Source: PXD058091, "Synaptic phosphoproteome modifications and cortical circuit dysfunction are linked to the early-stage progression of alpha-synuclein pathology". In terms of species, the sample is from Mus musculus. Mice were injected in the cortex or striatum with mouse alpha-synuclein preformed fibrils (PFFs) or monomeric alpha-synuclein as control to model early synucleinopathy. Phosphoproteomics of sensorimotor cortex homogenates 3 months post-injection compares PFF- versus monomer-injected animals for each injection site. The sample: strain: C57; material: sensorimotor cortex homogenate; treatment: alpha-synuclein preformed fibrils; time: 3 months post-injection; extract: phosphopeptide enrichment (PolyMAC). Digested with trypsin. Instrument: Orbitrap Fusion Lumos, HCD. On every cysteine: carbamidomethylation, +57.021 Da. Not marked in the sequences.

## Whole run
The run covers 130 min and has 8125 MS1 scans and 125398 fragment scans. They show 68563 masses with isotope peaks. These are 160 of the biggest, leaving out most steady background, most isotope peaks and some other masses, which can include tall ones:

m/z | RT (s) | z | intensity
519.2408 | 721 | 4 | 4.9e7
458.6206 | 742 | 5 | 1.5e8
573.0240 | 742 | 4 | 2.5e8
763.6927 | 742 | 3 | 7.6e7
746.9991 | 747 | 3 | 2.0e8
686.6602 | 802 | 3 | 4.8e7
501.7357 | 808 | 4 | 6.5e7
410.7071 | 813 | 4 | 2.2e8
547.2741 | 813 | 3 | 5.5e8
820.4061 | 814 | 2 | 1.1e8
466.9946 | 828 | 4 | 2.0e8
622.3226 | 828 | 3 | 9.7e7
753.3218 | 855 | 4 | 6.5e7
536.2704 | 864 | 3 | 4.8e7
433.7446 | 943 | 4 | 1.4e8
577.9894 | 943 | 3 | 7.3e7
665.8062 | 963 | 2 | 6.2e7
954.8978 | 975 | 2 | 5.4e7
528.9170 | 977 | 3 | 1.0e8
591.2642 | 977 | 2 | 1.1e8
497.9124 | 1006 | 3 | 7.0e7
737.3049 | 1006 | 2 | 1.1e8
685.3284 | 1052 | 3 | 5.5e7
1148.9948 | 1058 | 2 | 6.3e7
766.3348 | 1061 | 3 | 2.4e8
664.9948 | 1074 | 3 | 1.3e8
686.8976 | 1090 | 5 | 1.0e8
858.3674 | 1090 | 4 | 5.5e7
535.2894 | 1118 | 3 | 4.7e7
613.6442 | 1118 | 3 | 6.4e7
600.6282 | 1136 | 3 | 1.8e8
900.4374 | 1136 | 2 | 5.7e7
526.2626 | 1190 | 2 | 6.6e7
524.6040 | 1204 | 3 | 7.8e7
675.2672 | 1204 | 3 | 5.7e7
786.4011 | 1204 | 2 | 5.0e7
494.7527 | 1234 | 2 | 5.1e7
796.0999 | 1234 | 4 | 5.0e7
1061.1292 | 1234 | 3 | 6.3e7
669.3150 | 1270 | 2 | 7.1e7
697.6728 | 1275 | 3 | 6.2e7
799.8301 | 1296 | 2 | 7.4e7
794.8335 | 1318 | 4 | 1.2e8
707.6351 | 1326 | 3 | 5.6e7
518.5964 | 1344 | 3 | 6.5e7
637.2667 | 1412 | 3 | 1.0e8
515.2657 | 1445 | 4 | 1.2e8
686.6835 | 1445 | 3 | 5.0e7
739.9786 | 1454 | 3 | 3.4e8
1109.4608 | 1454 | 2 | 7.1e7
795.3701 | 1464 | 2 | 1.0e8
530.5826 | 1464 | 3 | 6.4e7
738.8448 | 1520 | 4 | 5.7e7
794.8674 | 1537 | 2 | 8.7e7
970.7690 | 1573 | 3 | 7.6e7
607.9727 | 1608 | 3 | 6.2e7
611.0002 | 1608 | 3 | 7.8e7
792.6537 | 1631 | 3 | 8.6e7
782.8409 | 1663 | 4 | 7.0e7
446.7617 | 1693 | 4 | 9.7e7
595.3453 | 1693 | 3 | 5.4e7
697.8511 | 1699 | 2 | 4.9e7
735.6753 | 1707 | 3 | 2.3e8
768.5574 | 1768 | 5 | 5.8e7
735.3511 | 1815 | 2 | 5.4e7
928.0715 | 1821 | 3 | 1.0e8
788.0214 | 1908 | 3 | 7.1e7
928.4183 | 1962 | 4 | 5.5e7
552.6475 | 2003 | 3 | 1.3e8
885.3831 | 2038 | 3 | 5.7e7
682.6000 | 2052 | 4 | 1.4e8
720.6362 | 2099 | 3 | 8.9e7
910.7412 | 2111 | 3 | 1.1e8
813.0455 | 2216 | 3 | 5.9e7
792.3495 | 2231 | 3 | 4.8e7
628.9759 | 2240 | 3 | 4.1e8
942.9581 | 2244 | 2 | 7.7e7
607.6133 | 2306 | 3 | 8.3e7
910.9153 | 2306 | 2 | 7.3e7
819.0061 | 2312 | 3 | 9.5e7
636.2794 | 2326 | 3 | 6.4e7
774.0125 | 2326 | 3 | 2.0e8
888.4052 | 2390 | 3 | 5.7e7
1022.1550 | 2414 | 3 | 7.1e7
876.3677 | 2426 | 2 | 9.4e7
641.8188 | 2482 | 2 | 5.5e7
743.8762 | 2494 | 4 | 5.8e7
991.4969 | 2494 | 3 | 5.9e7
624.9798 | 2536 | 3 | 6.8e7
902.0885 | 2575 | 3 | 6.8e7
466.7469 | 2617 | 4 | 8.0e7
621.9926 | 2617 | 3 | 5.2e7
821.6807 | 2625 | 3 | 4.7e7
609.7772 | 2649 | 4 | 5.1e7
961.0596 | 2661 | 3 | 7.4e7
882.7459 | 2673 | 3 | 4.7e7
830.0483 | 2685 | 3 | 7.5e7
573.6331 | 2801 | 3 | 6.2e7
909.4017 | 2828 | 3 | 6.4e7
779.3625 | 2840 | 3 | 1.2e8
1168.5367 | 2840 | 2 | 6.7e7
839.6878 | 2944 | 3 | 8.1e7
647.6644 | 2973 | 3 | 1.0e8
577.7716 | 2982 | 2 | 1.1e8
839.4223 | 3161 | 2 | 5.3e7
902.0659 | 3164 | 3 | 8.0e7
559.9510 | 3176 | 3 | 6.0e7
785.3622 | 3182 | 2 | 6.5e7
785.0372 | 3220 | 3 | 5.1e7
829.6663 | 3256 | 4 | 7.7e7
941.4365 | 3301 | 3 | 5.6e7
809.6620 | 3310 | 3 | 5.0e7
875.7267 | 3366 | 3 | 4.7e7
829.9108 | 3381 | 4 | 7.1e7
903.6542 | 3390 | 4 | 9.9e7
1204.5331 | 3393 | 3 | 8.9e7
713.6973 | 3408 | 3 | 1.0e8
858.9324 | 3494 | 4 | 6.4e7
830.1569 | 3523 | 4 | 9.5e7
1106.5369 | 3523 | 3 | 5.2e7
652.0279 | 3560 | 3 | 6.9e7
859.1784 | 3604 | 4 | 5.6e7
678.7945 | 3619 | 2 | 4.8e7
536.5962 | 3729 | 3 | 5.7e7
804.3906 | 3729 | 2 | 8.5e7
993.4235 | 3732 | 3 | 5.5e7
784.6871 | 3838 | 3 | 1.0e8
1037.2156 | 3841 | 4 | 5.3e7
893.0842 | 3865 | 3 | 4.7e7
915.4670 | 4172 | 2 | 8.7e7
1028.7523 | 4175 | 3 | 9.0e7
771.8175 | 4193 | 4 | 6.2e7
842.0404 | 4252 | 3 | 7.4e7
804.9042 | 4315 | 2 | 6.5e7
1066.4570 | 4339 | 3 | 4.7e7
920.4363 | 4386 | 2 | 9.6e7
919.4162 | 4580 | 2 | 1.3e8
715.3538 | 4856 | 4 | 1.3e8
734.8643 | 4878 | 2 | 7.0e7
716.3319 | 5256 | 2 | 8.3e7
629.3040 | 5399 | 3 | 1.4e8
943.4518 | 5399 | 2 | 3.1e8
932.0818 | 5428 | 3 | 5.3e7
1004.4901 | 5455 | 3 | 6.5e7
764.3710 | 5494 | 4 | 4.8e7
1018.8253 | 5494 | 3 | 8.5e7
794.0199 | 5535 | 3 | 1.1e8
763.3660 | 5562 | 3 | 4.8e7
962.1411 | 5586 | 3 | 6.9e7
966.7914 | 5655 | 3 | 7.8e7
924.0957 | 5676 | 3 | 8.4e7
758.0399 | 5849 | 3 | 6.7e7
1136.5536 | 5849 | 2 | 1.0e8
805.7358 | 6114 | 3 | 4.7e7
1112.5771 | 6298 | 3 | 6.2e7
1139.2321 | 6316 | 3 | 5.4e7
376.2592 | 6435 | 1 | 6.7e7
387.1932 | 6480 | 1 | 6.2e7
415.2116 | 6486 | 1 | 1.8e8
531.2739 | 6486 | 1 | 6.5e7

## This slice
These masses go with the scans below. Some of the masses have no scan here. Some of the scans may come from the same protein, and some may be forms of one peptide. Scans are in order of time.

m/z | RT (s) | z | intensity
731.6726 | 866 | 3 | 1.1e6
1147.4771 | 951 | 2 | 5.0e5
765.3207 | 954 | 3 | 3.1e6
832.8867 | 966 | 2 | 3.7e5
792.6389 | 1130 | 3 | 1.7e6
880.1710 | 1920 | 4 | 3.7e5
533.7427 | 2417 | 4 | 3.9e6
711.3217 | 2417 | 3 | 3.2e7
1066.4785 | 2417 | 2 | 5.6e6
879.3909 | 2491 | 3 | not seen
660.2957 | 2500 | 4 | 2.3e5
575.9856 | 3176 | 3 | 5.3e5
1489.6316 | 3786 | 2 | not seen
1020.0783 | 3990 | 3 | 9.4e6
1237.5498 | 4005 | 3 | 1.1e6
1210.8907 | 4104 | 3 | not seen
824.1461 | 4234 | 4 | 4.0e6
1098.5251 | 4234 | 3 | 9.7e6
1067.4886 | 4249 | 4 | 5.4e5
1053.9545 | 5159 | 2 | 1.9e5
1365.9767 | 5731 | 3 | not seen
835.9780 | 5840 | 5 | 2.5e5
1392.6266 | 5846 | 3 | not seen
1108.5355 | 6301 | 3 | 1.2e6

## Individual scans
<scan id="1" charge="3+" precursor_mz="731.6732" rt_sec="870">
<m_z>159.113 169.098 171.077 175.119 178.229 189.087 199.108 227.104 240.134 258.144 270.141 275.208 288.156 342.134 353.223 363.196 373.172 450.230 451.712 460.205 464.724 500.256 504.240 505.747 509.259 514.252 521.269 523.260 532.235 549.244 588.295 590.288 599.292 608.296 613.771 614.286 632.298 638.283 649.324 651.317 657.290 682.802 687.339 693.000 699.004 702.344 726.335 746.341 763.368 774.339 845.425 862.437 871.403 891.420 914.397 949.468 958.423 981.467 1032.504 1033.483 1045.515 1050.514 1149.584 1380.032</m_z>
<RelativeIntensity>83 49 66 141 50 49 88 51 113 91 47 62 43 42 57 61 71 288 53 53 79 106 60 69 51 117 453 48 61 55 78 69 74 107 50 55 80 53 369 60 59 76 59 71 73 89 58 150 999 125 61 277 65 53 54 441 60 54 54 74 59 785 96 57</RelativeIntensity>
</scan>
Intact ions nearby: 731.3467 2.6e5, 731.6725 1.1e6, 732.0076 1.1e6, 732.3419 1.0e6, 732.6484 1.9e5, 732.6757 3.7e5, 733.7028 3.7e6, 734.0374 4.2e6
Ion assignments:
* 175.119 = y1
* 363.196 = y3
* 450.230 = y4
* 521.269 = y5
* 649.324 = y6
* 763.368 = y7
* 862.437 = y8
* 949.468 = y9
* 1050.514 = y10
* 1149.584 = y11
* 258.144 = b2
* 373.172 = b3
* 460.205 = b4
* 588.295 = b5
* 504.240 = y5-NH3
* 632.298 = y6-NH3
* 746.341 = y7-NH3
* 1032.504 = y10-H2O
* 1033.483 = y10-NH3
* 240.134 = b2-H2O
* 1045.515 = b10-H3PO4
* 523.260 = b10-H3PO4++
* 613.771 = b11-H2O++
* 657.290 = b12-H2O++
* 171.077 = TS-H2O internal
* 189.087 = TS internal
* 288.156 = TSV internal
Peptide call: KEDSKTS[Phospho]TSVTSVNQASTSR
Estimated confidence: long shot, 35%
Other contenders: KEDSKT[Phospho]STSVTSVNQASTSR (long shot, 35%); KEDSKTST[Phospho]SVTSVNQASTSR (long shot, 15%); KEDSKTSTS[Phospho]VTSVNQASTSR (long shot, 10%)
The fragments leave the site open.
Protein: Gamma-aminobutyric acid type B receptor subunit 2 (Gabbr2, Q80T41)

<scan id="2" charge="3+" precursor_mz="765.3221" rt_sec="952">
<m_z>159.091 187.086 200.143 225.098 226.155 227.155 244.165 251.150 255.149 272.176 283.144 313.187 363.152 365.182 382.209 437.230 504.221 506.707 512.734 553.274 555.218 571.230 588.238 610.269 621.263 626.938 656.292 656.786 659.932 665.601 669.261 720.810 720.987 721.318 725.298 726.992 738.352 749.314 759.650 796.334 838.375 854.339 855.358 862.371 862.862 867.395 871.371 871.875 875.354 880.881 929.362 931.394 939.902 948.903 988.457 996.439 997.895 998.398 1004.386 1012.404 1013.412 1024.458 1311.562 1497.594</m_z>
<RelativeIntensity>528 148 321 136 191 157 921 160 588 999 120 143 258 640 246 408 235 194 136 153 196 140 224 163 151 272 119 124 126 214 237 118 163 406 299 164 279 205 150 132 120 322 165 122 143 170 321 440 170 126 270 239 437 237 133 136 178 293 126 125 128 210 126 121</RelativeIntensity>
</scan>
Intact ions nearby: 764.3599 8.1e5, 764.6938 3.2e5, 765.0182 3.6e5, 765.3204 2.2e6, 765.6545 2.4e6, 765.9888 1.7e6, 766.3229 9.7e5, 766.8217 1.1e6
Ion assignments:
* 244.165 = y2
* 555.218 = y5
* 669.261 = y6
* 854.339 = y8
* 929.362 = y18++
* 997.895 = y19++
* 665.601 = y19+++
* 437.230 = b3
* 1024.458 = b9
* 512.734 = b9++
* 1311.562 = b12
* 656.292 = b12++
* 720.810 = b13++
* 749.314 = b14++
* 226.155 = y2-H2O
* 313.187 = y3-H3PO4
* 948.903 = y19-H3PO4++
* 504.221 = b9-NH3++
* 272.176 = a2
* 759.650 = prec-NH3+++
* 159.091 = immonium W
* 998.398 = y19++ iso1
Peptide call: WLHSGRGDDASEEGQNGSS[Phospho]PK
Estimated confidence: very likely, 95%
Protein: Alpha-adducin (Add1, Q9QYC0)

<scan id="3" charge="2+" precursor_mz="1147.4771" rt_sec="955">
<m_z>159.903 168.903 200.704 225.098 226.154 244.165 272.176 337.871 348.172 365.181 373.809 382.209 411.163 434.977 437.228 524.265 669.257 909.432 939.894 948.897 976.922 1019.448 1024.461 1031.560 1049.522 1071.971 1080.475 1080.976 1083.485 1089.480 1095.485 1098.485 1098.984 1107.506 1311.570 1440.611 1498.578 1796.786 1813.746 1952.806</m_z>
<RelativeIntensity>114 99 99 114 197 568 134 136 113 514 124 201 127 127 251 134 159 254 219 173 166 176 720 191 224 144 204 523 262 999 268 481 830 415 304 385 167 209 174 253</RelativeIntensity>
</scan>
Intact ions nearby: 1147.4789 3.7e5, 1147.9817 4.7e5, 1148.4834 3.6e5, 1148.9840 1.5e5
Same neutral mass as scan 2, at another charge and at about the same time. Shared peaks include that scan's b3, b9, b12, y2 and y6.
Ion assignments:
* 244.165 = y2
* 411.163 = y3
* 669.257 = y6
* 437.228 = b3
* 524.265 = b4
* 909.432 = b8
* 1024.461 = b9
* 1095.485 = b10
* 1311.570 = b12
* 1440.611 = b13
* 226.154 = y2-H2O
* 948.897 = y19-H3PO4++
* 1952.806 = b19-H3PO4
* 272.176 = a2
* 1098.485 = prec-H3PO4++
* 225.098 = HS internal
* 1098.984 = prec-H3PO4++ iso1
Peptide call: WLHSGRGDDASEEGQNGSS[Phospho]PK
Estimated confidence: near certain, 98%
Protein: Alpha-adducin (Add1, Q9QYC0)

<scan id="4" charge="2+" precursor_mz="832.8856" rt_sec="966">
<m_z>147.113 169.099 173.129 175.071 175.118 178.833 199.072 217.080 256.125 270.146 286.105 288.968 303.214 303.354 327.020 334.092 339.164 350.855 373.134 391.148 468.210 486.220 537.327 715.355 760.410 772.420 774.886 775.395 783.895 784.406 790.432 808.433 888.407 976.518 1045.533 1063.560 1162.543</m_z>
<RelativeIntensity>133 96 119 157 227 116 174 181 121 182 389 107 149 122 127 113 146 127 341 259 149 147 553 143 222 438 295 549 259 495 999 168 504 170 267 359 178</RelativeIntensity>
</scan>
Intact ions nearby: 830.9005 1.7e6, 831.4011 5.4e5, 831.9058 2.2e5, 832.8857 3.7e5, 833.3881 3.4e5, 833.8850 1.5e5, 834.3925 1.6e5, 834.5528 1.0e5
Ion assignments:
* 147.113 = y1
* 303.214 = y2
* 537.327 = y4
* 888.407 = y7
* 175.071 = b2
* 391.148 = b4
* 790.432 = y7-H3PO4
* 1063.560 = y10-H3PO4
* 286.105 = b3-H2O
* 373.134 = b4-H2O
* 486.220 = b5-H2O
* 783.895 = prec-H3PO4++
* 199.072 = SE-H2O internal
* 217.080 = SE internal
Peptide call: SSESLSSVPSS[Phospho]PHRK
Estimated confidence: very likely, 90%
Other contenders: SSESLSSVPS[Phospho]SPHRK (long shot, 10%)
The fragments leave the site open.
Protein: Protein DOP1B (Dop1b, Q3UHQ6)

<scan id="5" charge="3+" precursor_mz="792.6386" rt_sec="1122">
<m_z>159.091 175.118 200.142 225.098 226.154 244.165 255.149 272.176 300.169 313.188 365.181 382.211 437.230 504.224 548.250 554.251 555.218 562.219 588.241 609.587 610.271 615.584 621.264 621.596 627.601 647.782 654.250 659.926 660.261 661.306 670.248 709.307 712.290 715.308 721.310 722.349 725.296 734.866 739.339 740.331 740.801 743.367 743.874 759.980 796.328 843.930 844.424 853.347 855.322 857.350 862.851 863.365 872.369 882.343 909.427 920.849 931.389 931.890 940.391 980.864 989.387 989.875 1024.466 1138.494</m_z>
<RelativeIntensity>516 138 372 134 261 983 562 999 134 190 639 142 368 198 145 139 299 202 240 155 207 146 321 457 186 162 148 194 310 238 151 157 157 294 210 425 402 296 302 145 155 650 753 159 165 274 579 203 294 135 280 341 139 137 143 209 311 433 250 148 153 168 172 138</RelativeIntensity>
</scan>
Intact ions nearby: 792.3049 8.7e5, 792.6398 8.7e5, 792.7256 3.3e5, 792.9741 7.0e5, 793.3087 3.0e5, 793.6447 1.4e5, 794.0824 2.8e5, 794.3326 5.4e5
Ion assignments:
* 244.165 = y2
* 555.218 = y5
* 670.248 = y6
* 855.322 = y8
* 300.169 = b2
* 437.230 = b3
* 909.427 = b8
* 1024.466 = b9
* 548.250 = b10++
* 853.347 = b15++
* 226.154 = y2-H2O
* 313.188 = y3-H2O
* 920.849 = y18-H3PO4++
* 989.387 = y19-H3PO4++
* 504.224 = b9-NH3++
* 272.176 = a2
* 159.091 = immonium W
Peptide call: WLHSGRGDDAS[Phospho]EEGQN[Deamidated]GS[Phospho]SPK as its M+1 isotope
Estimated confidence: toss-up, 45%
Protein: Alpha-adducin (Add1, Q9QYC0), if the peptide is right

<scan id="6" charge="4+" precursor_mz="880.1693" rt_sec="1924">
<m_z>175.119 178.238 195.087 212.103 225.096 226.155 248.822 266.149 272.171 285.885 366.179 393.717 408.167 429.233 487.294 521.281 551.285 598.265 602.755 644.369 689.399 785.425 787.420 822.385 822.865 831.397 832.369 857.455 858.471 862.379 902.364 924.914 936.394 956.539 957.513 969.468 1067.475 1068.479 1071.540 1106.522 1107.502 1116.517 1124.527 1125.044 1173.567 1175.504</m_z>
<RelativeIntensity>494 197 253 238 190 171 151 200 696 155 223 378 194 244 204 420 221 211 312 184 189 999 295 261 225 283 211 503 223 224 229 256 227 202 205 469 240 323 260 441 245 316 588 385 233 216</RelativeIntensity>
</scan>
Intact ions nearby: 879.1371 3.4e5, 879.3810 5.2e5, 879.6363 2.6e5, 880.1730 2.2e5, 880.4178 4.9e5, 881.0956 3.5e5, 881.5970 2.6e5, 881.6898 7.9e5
Ion assignments:
* 175.119 = y1
* 487.294 = y4
* 785.425 = y7
* 602.755 = y10++
* 924.914 = y17++
* 226.155 = b2
* 521.281 = b5
* 393.717 = b8++
* 857.455 = b9
* 429.233 = b9++
* 956.539 = b10
* 1071.540 = b11
* 969.468 = y9-H3PO4
* 1106.522 = y10-H3PO4
* 1124.527 = y22-H3PO4++
* 212.103 = PN internal
* 225.096 = HS internal
* 266.149 = APP internal
* 366.179 = LHD internal
* 551.285 = PPAAVD internal
Peptide call: KPHSAPPAAVDTPNTGQGSSQTALHDS[Phospho]PSNQIAR
Estimated confidence: very likely, 90%
Protein: Family with sequence similarity 124, member A (Fam124a, D3Z5V4)

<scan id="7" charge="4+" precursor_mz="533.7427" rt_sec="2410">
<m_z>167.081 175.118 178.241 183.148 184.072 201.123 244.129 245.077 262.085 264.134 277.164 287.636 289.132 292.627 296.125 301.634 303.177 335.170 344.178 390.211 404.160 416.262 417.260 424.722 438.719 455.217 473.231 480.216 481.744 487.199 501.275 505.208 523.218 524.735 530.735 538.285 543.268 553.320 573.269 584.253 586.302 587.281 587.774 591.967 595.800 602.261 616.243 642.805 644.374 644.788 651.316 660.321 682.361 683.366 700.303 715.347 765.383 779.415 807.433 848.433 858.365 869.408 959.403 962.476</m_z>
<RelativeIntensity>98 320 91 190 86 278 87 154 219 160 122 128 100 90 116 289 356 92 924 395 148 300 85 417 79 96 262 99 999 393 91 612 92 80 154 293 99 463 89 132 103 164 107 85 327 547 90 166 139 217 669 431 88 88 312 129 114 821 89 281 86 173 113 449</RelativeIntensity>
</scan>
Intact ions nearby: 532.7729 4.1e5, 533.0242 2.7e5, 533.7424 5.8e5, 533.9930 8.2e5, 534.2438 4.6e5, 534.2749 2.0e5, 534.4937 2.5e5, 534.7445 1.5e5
Ion assignments:
* 175.118 = y1
* 303.177 = y2
* 416.262 = y3
* 553.320 = y4
* 277.164 = y4++
* 682.361 = y5
* 779.415 = y6
* 390.211 = y6++
* 530.735 = y8++
* 644.788 = y10++
* 262.085 = b2
* 505.208 = b4
* 602.261 = b5
* 301.634 = b5++
* 715.347 = b6
* 480.216 = b8++
* 848.433 = y7-H3PO4
* 424.722 = y7-H3PO4++
* 962.476 = y8-H3PO4
* 481.744 = y8-H3PO4++
* 538.285 = y9-H3PO4++
* 595.800 = y10-H3PO4++
* 660.321 = y11-H3PO4++
* 700.303 = y11-H2O++
* 765.383 = y13-H3PO4++
* 487.199 = b4-H2O
* 584.253 = b5-H2O
* 292.627 = b5-H2O++
* 244.129 = KD internal
* 245.077 = ED internal
* 289.132 = CK internal
* 404.160 = CKD internal
* 455.217 = DPIE internal
Peptide call: TCKDPIEDINS[Phospho]PEHIQR
Estimated confidence: near certain, 99%
Protein: Gamma-aminobutyric acid type B receptor subunit 2 (Gabbr2, Q80T41)

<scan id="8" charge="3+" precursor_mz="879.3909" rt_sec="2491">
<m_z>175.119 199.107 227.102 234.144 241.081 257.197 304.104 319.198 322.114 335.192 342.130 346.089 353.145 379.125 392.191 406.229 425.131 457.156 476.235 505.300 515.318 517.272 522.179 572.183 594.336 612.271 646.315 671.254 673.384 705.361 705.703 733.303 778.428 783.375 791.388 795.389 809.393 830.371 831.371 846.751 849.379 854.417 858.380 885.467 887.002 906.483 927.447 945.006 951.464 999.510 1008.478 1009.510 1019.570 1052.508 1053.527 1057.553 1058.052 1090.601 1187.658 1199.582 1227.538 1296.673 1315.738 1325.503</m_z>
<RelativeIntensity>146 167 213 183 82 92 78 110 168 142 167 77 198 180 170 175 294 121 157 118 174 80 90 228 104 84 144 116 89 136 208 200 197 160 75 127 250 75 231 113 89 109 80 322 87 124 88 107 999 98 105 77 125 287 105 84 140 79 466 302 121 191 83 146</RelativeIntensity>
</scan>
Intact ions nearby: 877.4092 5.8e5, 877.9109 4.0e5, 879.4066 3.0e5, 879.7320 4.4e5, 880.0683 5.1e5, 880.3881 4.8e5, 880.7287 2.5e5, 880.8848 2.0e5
Ion assignments:
* 175.119 = y1
* 517.272 = y4
* 646.315 = y5
* 783.375 = y6
* 392.191 = y6++
* 854.417 = y7
* 951.464 = y8
* 476.235 = y8++
* 1052.508 = y9
* 1199.582 = y10
* 612.271 = b6-NH3
* 809.393 = b8-H2O
Peptide call: NSSPRSPTNS[Phospho]SEIFTPAHEENVR
Estimated confidence: long shot, 20%
Other contenders: NSSPRSPT[Phospho]NSSEIFTPAHEENVR (long shot, 20%); NSSPRS[Phospho]PTNSSEIFTPAHEENVR (long shot, 15%); NSSPRSPTNSS[Phospho]EIFTPAHEENVR (long shot, 15%)
The fragments leave the site open.
Protein: Mapk-regulated corepressor-interacting protein 1 (Mcrip1, Q3UGS4), if the peptide is right

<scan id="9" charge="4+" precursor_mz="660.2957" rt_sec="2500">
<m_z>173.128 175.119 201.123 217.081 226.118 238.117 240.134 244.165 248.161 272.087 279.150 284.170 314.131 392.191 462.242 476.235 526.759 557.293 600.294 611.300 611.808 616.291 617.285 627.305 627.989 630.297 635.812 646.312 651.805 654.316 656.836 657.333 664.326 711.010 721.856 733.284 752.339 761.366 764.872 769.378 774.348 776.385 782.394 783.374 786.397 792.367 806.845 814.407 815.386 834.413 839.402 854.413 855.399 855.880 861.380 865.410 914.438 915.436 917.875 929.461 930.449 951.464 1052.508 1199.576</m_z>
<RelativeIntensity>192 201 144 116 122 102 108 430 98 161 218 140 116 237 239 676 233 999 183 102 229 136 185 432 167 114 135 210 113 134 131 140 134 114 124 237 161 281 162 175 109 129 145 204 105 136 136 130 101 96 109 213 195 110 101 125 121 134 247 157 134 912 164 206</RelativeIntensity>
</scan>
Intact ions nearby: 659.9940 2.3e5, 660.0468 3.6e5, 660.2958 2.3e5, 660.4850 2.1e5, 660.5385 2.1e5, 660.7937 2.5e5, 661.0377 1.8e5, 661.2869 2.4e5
Ion assignments:
* 175.119 = y1
* 646.312 = y5
* 783.374 = y6
* 392.191 = y6++
* 854.413 = y7
* 951.464 = y8
* 476.235 = y8++
* 1052.508 = y9
* 526.759 = y9++
* 1199.576 = y10
* 600.294 = y10++
* 656.836 = y11++
* 764.872 = y13++
* 865.410 = y15++
* 272.087 = b3-H3PO4
* 657.333 = y11++ iso1
Peptide call: N[Deamidated]S[Phospho]SPRSPTNSSEIFTPAHEENVR as its M+1 isotope
Estimated confidence: toss-up, 45%
Other contenders: NSSPRS[Phospho]PTNSSEIFTPAHEENVR as its M+2 isotope (long shot, 20%); NSS[Phospho]PRSPTNSSEIFTPAHEENVR as its M+2 isotope (long shot, 10%); NS[Phospho]SPRSPTNSSEIFTPAHEENVR as its M+2 isotope (long shot, 5%)
Protein: Mapk-regulated corepressor-interacting protein 1 (Mcrip1, Q3UGS4)

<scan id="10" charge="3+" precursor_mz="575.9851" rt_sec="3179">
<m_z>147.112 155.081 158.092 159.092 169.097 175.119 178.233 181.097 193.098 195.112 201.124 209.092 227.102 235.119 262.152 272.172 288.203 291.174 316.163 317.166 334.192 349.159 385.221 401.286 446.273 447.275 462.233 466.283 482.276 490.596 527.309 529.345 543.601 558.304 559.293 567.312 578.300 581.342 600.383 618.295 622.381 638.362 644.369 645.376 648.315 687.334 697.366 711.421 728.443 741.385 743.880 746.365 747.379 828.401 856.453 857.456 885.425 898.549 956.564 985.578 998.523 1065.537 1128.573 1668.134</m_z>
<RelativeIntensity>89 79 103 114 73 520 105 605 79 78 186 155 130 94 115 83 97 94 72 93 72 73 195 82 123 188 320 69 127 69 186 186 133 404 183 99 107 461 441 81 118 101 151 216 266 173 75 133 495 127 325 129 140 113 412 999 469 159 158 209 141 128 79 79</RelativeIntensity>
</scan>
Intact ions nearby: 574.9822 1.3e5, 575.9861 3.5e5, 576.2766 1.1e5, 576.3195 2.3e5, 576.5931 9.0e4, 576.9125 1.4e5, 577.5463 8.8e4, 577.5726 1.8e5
Ion assignments:
* 175.119 = y1
* 288.203 = y2
* 401.286 = y3
* 529.345 = y4
* 600.383 = y5
* 728.443 = y6
* 898.549 = y8
* 985.578 = y9
* 385.221 = b3
* 482.276 = b4
* 581.342 = b5
* 291.174 = b5++
* 828.401 = b7
* 885.425 = b8
* 998.523 = b9
* 158.092 = y1-NH3
* 711.421 = y6-NH3
* 1128.573 = y10-NH3
Peptide call: RVEPVCSGLQAQILR
Estimated confidence: near certain, 99%
Protein: MICOS complex subunit Mic25 (Chchd6, Q91VN4)

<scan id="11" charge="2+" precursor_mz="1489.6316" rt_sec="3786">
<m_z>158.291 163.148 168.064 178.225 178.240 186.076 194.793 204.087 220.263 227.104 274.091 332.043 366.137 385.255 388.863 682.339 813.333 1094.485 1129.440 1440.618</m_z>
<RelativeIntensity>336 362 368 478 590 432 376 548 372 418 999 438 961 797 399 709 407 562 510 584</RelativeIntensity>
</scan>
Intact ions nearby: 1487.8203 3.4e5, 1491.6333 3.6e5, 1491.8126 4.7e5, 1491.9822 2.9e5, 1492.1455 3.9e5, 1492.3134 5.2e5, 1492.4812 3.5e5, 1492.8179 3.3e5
Ion assignments:
* 385.255 = y3
* 813.333 = y6
* 1129.440 = y10
* 366.137 = b3
* 1094.485 = y22-H3PO4++
* 1440.618 = prec-H3PO4++
Peptide call: YSDVEVPASVTGHSFASDGDSGTCS[Phospho]PLR
Estimated confidence: toss-up, 40%
Other contenders: YSDVEVPASVTGHSFASDGDS[Phospho]GTCSPLR (long shot, 15%)
The fragments leave the site open.
Protein: Alpha-adducin (Add1, Q9QYC0), if the peptide is right

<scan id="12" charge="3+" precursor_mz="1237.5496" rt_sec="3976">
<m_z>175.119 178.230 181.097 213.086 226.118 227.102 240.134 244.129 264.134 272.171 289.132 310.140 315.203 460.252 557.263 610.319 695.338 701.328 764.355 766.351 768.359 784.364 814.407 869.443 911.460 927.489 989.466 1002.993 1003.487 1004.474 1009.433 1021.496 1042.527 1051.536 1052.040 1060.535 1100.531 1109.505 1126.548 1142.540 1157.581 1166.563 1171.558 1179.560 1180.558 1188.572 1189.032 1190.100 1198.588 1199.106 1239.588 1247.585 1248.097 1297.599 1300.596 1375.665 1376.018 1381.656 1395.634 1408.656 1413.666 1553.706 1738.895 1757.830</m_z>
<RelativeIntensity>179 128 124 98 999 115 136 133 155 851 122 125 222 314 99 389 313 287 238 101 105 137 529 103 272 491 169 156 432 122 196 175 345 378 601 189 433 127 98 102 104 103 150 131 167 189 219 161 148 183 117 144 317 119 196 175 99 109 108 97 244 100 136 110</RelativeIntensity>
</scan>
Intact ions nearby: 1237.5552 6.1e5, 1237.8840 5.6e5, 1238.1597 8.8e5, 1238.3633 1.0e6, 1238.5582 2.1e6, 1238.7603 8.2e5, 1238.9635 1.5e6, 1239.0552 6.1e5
Ion assignments:
* 175.119 = y1
* 460.252 = y4
* 814.407 = y7
* 927.489 = y8
* 1042.527 = y9
* 1171.558 = y10
* 1300.596 = y11
* 1413.666 = y12
* 869.443 = y15++
* 1003.487 = y17++
* 1100.531 = y19++
* 1381.656 = y24++
* 1051.536 = y19-H3PO4++
* 1247.585 = y22-H3PO4++
* 240.134 = b2-H2O
* 764.355 = b7-H3PO4
* 1021.496 = b10-H3PO4
* 310.140 = PPD internal
* 1052.040 = y19-H3PO4++ iso1
Peptide call: EKS[Phospho]PPDQSAVPNT[Phospho]PPST[Phospho]PVKLEEDLPQEPTSR
Estimated confidence: toss-up, 50%
Other contenders: EKS[Phospho]PPDQSAVPNT[Phospho]PPS[Phospho]TPVKLEEDLPQEPTSR (long shot, 25%); EKSPPDQS[Phospho]AVPNT[Phospho]PPST[Phospho]PVKLEEDLPQEPTSR (long shot, 5%)
The fragments leave the site open.
Protein: Alpha-adducin (Add1, Q9QYC0)

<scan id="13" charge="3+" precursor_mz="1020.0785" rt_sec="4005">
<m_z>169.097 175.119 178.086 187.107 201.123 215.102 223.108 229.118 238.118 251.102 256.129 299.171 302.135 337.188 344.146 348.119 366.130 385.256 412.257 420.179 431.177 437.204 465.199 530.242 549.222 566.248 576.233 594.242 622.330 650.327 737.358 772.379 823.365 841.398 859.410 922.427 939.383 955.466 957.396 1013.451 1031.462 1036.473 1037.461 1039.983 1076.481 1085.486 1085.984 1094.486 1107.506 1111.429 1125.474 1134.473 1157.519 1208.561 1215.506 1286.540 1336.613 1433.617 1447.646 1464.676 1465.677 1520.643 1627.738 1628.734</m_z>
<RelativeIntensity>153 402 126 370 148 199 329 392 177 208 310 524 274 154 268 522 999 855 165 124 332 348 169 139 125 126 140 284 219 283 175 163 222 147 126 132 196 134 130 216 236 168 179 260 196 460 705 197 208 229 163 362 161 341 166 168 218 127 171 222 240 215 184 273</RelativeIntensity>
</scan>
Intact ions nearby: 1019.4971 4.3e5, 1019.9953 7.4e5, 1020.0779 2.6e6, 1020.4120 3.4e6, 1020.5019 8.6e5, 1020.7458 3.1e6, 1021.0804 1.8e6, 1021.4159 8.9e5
Ion assignments:
* 175.119 = y1
* 385.256 = y3
* 957.396 = y8
* 251.102 = b2
* 366.130 = b3
* 465.199 = b4
* 594.242 = b5
* 772.379 = y7-H3PO4
* 859.410 = y8-H3PO4
* 939.383 = y8-H2O
* 1031.462 = y10-H3PO4
* 1111.429 = y10-H2O
* 1134.473 = y22-H3PO4++
* 348.119 = b3-H2O
* 576.233 = b5-H2O
* 223.108 = a2
* 437.204 = a4
* 566.248 = a5
* 238.118 = PAS-H2O internal
* 256.129 = PAS internal
* 302.135 = SDV internal
* 344.146 = DVE internal
* 431.177 = SDVE internal
Peptide call: YSDVEVPASVTGHSFAS[Phospho]DGDSGTCS[Phospho]PLR
Estimated confidence: likely, 70%
Other contenders: YSDVEVPASVTGHSFAS[Phospho]DGDSGT[Phospho]CSPLR (long shot, 10%)
The fragments leave the site open.
Protein: Alpha-adducin (Add1, Q9QYC0), if the peptide is right
Looks chimeric with: AVQLYQQTANVFENEER, charge 2, m/z 1020.00; its peaks: b3 299.171, b4 412.257, y6 823.365, y7 922.427, y8 1036.473, y9 1107.506, y10 1208.561, y11 1336.613, y12 1464.676, y13 1627.738

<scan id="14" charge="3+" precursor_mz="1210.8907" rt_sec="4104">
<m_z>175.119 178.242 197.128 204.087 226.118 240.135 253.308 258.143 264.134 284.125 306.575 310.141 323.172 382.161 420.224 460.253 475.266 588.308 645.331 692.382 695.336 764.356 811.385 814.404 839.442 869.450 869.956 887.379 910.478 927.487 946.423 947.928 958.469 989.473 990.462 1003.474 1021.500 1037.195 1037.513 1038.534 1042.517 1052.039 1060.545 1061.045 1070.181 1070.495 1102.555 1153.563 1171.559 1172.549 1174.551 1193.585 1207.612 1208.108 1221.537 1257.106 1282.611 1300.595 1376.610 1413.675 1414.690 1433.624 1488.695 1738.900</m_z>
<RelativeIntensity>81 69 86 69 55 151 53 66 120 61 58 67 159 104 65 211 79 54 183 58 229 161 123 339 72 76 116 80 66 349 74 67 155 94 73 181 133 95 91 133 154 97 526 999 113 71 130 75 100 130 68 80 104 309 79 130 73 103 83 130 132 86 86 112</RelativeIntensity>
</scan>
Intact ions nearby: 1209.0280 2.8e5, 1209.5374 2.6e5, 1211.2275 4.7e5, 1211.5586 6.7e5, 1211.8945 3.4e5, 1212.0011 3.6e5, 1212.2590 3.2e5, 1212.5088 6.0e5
Ion assignments:
* 175.119 = y1
* 460.253 = y4
* 814.404 = y7
* 927.487 = y8
* 1042.517 = y9
* 1171.559 = y10
* 1300.595 = y11
* 1413.675 = y12
* 869.450 = y15++
* 1060.545 = y19++
* 258.143 = b2
* 1153.563 = y10-H2O
* 1052.039 = y19-NH3++
* 1207.612 = y22-H3PO4++
* 240.135 = b2-H2O
* 764.356 = b7-H3PO4
* 1021.500 = b10-H3PO4
* 1221.537 = b22-H2O++
* 310.141 = PPD internal
* 869.956 = y15++ iso1
* 1061.045 = y19++ iso1
* 1414.690 = y12 iso1
Peptide call: EKS[Phospho]PPDQSAVPNT[Phospho]PPSTPVKLEEDLPQEPTSR
Estimated confidence: likely, 70%
Other contenders: EKSPPDQS[Phospho]AVPNT[Phospho]PPSTPVKLEEDLPQEPTSR (long shot, 20%)
The fragments leave the site open.
Protein: Alpha-adducin (Add1, Q9QYC0)

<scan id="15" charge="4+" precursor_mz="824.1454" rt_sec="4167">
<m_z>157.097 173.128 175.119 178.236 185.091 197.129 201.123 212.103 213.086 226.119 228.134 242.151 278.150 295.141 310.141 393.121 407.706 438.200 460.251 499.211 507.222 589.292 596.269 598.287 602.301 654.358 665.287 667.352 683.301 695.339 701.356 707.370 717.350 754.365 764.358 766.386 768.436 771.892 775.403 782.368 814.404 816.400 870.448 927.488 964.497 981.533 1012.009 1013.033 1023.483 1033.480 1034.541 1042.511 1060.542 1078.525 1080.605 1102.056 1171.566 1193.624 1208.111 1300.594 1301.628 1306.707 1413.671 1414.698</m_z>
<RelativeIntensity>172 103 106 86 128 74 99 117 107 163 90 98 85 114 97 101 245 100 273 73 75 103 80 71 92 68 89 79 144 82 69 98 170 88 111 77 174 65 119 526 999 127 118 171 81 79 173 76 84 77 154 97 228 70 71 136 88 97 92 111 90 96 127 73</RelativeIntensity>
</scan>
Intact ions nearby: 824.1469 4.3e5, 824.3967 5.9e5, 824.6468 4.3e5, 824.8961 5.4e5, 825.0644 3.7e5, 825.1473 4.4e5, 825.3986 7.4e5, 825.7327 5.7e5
Ion assignments:
* 175.119 = y1
* 460.251 = y4
* 589.292 = y5
* 717.350 = y6
* 814.404 = y7
* 407.706 = y7++
* 927.488 = y8
* 1042.511 = y9
* 1171.566 = y10
* 1300.594 = y11
* 1413.671 = y12
* 1012.009 = y18++
* 1060.542 = y19++
* 707.370 = y19+++
* 185.091 = b2
* 683.301 = b7
* 782.368 = b8
* 1102.056 = y20-H3PO4++
* 507.222 = b5-H2O
* 665.287 = b7-H2O
* 764.358 = b8-H2O
* 1013.033 = b20-H3PO4++
* 157.097 = a2
* 197.129 = VP internal
* 212.103 = PN internal
* 213.086 = PD internal
* 226.119 = PQ internal
* 310.141 = PPD internal
* 438.200 = PPDQ internal
* 499.211 = PDQSA internal
* 596.269 = PPDQSA internal
Peptide call: SPPDQSAVPNT[Phospho]PPSTPVKLEEDLPQEPTSR
Estimated confidence: near certain, 98%
Protein: Alpha-adducin (Add1, Q9QYC0)

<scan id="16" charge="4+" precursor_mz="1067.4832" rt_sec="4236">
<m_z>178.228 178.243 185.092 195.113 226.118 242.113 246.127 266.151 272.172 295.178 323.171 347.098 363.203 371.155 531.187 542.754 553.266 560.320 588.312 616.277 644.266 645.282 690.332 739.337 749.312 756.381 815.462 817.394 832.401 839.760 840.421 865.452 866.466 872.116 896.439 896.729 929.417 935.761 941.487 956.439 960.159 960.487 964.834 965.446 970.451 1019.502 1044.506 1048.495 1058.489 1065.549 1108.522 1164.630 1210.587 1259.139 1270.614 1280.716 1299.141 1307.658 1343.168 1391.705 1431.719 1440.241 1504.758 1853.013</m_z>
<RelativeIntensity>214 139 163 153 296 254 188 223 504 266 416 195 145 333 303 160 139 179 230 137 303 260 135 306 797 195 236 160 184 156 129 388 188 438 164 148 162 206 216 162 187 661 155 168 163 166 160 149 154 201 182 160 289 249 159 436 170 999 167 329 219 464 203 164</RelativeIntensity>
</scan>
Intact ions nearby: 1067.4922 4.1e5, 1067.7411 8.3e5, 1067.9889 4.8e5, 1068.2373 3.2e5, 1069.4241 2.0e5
Ion assignments: none made
Peptide call: no confident match

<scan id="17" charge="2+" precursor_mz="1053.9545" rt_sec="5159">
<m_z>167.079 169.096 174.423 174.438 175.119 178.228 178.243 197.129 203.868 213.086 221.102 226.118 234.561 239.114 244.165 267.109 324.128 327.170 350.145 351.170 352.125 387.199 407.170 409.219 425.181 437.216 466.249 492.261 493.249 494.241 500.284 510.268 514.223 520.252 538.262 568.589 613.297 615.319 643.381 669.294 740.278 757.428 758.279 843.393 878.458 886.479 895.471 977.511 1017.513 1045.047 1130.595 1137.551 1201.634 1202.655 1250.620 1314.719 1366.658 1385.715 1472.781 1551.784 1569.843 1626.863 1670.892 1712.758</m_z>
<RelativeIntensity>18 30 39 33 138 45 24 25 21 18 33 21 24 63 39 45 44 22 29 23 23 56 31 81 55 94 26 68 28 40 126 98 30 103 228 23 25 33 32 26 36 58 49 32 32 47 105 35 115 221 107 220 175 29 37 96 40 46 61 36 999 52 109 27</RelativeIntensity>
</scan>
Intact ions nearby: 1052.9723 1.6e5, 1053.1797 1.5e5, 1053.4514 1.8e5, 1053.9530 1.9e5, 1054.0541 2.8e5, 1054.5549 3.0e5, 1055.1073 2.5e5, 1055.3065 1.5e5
Ion assignments:
* 175.119 = y1
* 387.199 = y3
* 500.284 = y4
* 615.319 = y5
* 1137.551 = y9
* 1250.620 = y10
* 514.223 = b5-H3PO4
* 758.279 = b7-H3PO4
Peptide call: S[Phospho]DLSEEDLPYYVDLPDR as its M+1 isotope
Estimated confidence: toss-up, 45%
Other contenders: SDLS[Phospho]EEDLPYYVDLPDR as its M+1 isotope (toss-up, 40%)
The fragments leave the site open.
Protein: Protein DOP1B (Dop1b, Q3UHQ6)

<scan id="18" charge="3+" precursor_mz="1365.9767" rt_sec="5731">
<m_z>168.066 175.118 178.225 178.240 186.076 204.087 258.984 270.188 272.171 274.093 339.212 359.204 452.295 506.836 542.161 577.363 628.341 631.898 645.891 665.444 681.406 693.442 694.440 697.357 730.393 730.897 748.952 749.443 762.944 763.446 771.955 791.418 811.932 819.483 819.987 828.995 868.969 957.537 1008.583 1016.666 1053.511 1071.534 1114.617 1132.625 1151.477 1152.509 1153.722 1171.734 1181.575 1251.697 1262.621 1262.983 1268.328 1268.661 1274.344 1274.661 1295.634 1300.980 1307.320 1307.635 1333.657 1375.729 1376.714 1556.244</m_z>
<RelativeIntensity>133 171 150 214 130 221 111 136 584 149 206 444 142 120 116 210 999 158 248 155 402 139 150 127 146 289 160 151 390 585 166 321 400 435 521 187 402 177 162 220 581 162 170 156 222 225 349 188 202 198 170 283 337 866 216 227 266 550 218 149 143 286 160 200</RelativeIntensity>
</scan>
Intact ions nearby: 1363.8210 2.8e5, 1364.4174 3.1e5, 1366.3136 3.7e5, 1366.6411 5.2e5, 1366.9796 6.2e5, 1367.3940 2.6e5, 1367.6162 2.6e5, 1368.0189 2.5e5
Ion assignments:
* 175.118 = y1
* 272.171 = y2
* 359.204 = y3
* 628.341 = y6
* 1151.477 = y10
* 270.188 = b2
* 791.418 = b6
* 1251.697 = b10
* 730.393 = b12++
* 811.932 = b13++
* 697.357 = y7-H3PO4
* 1053.511 = y10-H3PO4
* 339.212 = b3-H3PO4
* 452.295 = b4-H3PO4
* 693.442 = b6-H3PO4
* 1016.666 = b9-H3PO4
* 1153.722 = b10-H3PO4
* 577.363 = b10-H3PO4++
* 645.891 = b11-H3PO4++
* 681.406 = b12-H3PO4++
* 762.944 = b13-H3PO4++
* 819.483 = b14-H3PO4++
* 763.446 = b13-H3PO4++ iso1
* 819.987 = b14-H3PO4++ iso1
Peptide call: RLS[Phospho]LQLPILHHAYLPSIGGVDASCVS[Phospho]PCVS[Phospho]PTASPR
Estimated confidence: likely, 65%
Other contenders: RLS[Phospho]LQLPILHHAYLPS[Phospho]IGGVDASCVSPCVS[Phospho]PTASPR (long shot, 15%); RLS[Phospho]LQLPILHHAYLPSIGGVDAS[Phospho]CVSPCVS[Phospho]PTASPR (long shot, 10%)
The fragments leave the site open.
Protein: Gamma-aminobutyric acid type B receptor subunit 2 (Gabbr2, Q80T41)

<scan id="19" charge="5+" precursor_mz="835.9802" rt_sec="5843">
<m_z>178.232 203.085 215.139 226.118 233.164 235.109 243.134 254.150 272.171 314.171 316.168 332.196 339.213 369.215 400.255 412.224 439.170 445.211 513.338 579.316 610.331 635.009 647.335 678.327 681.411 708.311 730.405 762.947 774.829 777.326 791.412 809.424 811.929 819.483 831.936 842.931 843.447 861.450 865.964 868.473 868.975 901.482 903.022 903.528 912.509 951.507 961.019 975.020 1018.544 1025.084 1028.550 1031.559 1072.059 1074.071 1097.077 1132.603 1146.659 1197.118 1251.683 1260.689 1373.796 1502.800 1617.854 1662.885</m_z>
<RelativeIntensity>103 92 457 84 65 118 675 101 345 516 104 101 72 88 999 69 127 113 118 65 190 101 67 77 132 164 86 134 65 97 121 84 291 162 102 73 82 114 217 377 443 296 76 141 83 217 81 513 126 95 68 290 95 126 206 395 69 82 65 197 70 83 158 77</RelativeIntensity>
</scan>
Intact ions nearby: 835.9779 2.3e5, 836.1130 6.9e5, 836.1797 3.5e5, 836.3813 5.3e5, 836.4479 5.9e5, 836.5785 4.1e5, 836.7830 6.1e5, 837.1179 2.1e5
Ion assignments:
* 272.171 = y2
* 439.170 = y3
* 708.311 = y6
* 678.327 = b5
* 791.412 = b6
* 1251.683 = b10
* 730.405 = b12++
* 811.929 = b13++
* 868.473 = b14++
* 579.316 = b14+++
* 1074.071 = b19++
* 412.224 = y4-H3PO4
* 610.331 = y6-H3PO4
* 777.326 = y7-H3PO4
* 339.213 = b3-H3PO4
* 681.411 = b12-H3PO4++
* 762.947 = b13-H3PO4++
* 819.483 = b14-H3PO4++
* 951.507 = b16-H2O++
* 1025.084 = b19-H3PO4++
* 868.975 = b14++ iso1
Peptide call: RLS[Phospho]LQLPILHHAYLPSIGGVDASCVS[Phospho]PCVS[Phospho]PTAS[Phospho]PR
Estimated confidence: likely, 75%
Other contenders: RLS[Phospho]LQLPILHHAYLPSIGGVDAS[Phospho]CVSPCVS[Phospho]PTAS[Phospho]PR (long shot, 10%)
The fragments leave the site open.
Protein: Gamma-aminobutyric acid type B receptor subunit 2 (Gabbr2, Q80T41)

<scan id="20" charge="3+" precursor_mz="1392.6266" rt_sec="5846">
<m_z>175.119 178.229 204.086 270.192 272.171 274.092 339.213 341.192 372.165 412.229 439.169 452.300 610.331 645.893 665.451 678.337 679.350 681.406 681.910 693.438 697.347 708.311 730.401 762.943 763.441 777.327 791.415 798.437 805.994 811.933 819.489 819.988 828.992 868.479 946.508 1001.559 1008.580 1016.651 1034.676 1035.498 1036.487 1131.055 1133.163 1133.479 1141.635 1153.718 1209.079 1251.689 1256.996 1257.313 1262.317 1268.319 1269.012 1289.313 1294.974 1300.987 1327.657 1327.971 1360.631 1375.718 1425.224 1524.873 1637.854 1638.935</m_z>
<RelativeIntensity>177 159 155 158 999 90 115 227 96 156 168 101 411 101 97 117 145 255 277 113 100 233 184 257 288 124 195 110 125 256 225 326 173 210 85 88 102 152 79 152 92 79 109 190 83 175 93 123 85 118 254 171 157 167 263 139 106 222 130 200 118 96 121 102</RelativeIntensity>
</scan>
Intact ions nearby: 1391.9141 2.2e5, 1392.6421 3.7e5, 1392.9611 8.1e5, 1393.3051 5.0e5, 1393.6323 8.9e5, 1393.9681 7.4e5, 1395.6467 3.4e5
Ion assignments:
* 175.119 = y1
* 272.171 = y2
* 439.169 = y3
* 708.311 = y6
* 270.192 = b2
* 678.337 = b5
* 791.415 = b6
* 1001.559 = b8
* 1251.689 = b10
* 730.401 = b12++
* 811.933 = b13++
* 868.479 = b14++
* 341.192 = y3-H3PO4
* 412.229 = y4-H3PO4
* 610.331 = y6-H3PO4
* 777.327 = y7-H3PO4
* 1133.479 = y10-H3PO4
* 1269.012 = y23-NH3++
* 339.213 = b3-H3PO4
* 452.300 = b4-H3PO4
* 693.438 = b6-H3PO4
* 1016.651 = b9-H3PO4
* 1153.718 = b10-H3PO4
* 645.893 = b11-H3PO4++
* 681.406 = b12-H3PO4++
* 1524.873 = b13-H3PO4
* 762.943 = b13-H3PO4++
* 819.489 = b14-H3PO4++
* 372.165 = HAY internal
* 681.910 = b12-H3PO4++ iso1
* 763.441 = b13-H3PO4++ iso1
* 819.988 = b14-H3PO4++ iso1
Peptide call: RLS[Phospho]LQLPILHHAYLPSIGGVDASCVS[Phospho]PCVS[Phospho]PTAS[Phospho]PR
Estimated confidence: likely, 70%
Other contenders: RLS[Phospho]LQLPILHHAYLPSIGGVDAS[Phospho]CVSPCVS[Phospho]PTAS[Phospho]PR (long shot, 15%); RLS[Phospho]LQLPILHHAYLPS[Phospho]IGGVDASCVSPCVS[Phospho]PTAS[Phospho]PR (long shot, 10%)
The fragments leave the site open.
Protein: Gamma-aminobutyric acid type B receptor subunit 2 (Gabbr2, Q80T41)

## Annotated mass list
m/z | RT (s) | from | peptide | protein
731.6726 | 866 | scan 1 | KEDSKTS[Phospho]TSVTSVNQASTSR (site uncertain) | Gabbr2
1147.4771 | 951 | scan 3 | WLHSGRGDDASEEGQNGSS[Phospho]PK | Add1
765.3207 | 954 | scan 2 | WLHSGRGDDASEEGQNGSS[Phospho]PK | Add1
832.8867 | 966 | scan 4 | SSESLSSVPSS[Phospho]PHRK (site uncertain) | Dop1b
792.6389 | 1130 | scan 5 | WLHSGRGDDAS[Phospho]EEGQN[Deamidated]GS[Phospho]SPK as its M+1 isotope (only a guess) | Add1, if the peptide is right
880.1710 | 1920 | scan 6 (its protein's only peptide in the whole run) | KPHSAPPAAVDTPNTGQGSSQTALHDS[Phospho]PSNQIAR | Fam124a (rests on one peptide)
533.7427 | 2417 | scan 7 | TCKDPIEDINS[Phospho]PEHIQR | Gabbr2
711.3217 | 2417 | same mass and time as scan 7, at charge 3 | TCKDPIEDINS[Phospho]PEHIQR | Gabbr2
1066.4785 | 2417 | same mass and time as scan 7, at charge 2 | TCKDPIEDINS[Phospho]PEHIQR | Gabbr2
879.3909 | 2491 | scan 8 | NSSPRSPTNS[Phospho]SEIFTPAHEENVR (only a guess) | Mcrip1, if the peptide is right
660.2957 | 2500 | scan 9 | N[Deamidated]S[Phospho]SPRSPTNSSEIFTPAHEENVR as its M+1 isotope (modification uncertain) | Mcrip1
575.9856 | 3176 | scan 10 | RVEPVCSGLQAQILR | Chchd6
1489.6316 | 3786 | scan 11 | YSDVEVPASVTGHSFASDGDSGTCS[Phospho]PLR (only a guess) | Add1, if the peptide is right
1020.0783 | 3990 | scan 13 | YSDVEVPASVTGHSFAS[Phospho]DGDSGTCS[Phospho]PLR (uncertain) | Add1, if the peptide is right
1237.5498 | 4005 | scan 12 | EKS[Phospho]PPDQSAVPNT[Phospho]PPST[Phospho]PVKLEEDLPQEPTSR (site uncertain) | Add1
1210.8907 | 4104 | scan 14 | EKS[Phospho]PPDQSAVPNT[Phospho]PPSTPVKLEEDLPQEPTSR (site uncertain) | Add1
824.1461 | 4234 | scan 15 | SPPDQSAVPNT[Phospho]PPSTPVKLEEDLPQEPTSR | Add1
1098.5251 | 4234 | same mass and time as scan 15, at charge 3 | SPPDQSAVPNT[Phospho]PPSTPVKLEEDLPQEPTSR | Add1
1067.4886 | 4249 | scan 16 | not assigned | -
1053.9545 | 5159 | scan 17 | S[Phospho]DLSEEDLPYYVDLPDR as its M+1 isotope (site uncertain) | Dop1b
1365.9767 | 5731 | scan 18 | RLS[Phospho]LQLPILHHAYLPSIGGVDASCVS[Phospho]PCVS[Phospho]PTASPR (site uncertain) | Gabbr2
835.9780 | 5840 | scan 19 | RLS[Phospho]LQLPILHHAYLPSIGGVDASCVS[Phospho]PCVS[Phospho]PTAS[Phospho]PR (site uncertain) | Gabbr2
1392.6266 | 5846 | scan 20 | RLS[Phospho]LQLPILHHAYLPSIGGVDASCVS[Phospho]PCVS[Phospho]PTAS[Phospho]PR (site uncertain) | Gabbr2
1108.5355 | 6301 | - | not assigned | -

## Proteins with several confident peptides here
- Scans 1, 7, 18, 19 and 20: 3 peptides of Gamma-aminobutyric acid type B receptor subunit 2 (Gabbr2, Q80T41). These scans cover residues 767-786 and 873-925 of its 940 residues.
- Scans 2, 3, 12, 14 and 15: 3 peptides of Alpha-adducin (Add1, Q9QYC0). These scans cover residues 447-467 and 598-629 of its 735 residues. Scans 5, 11 and 13 may belong here too.
- Scans 4 and 17: 2 peptides of Protein DOP1B (Dop1b, Q3UHQ6). These scans cover residues 709-723 and 1080-1096 of its 2295 residues.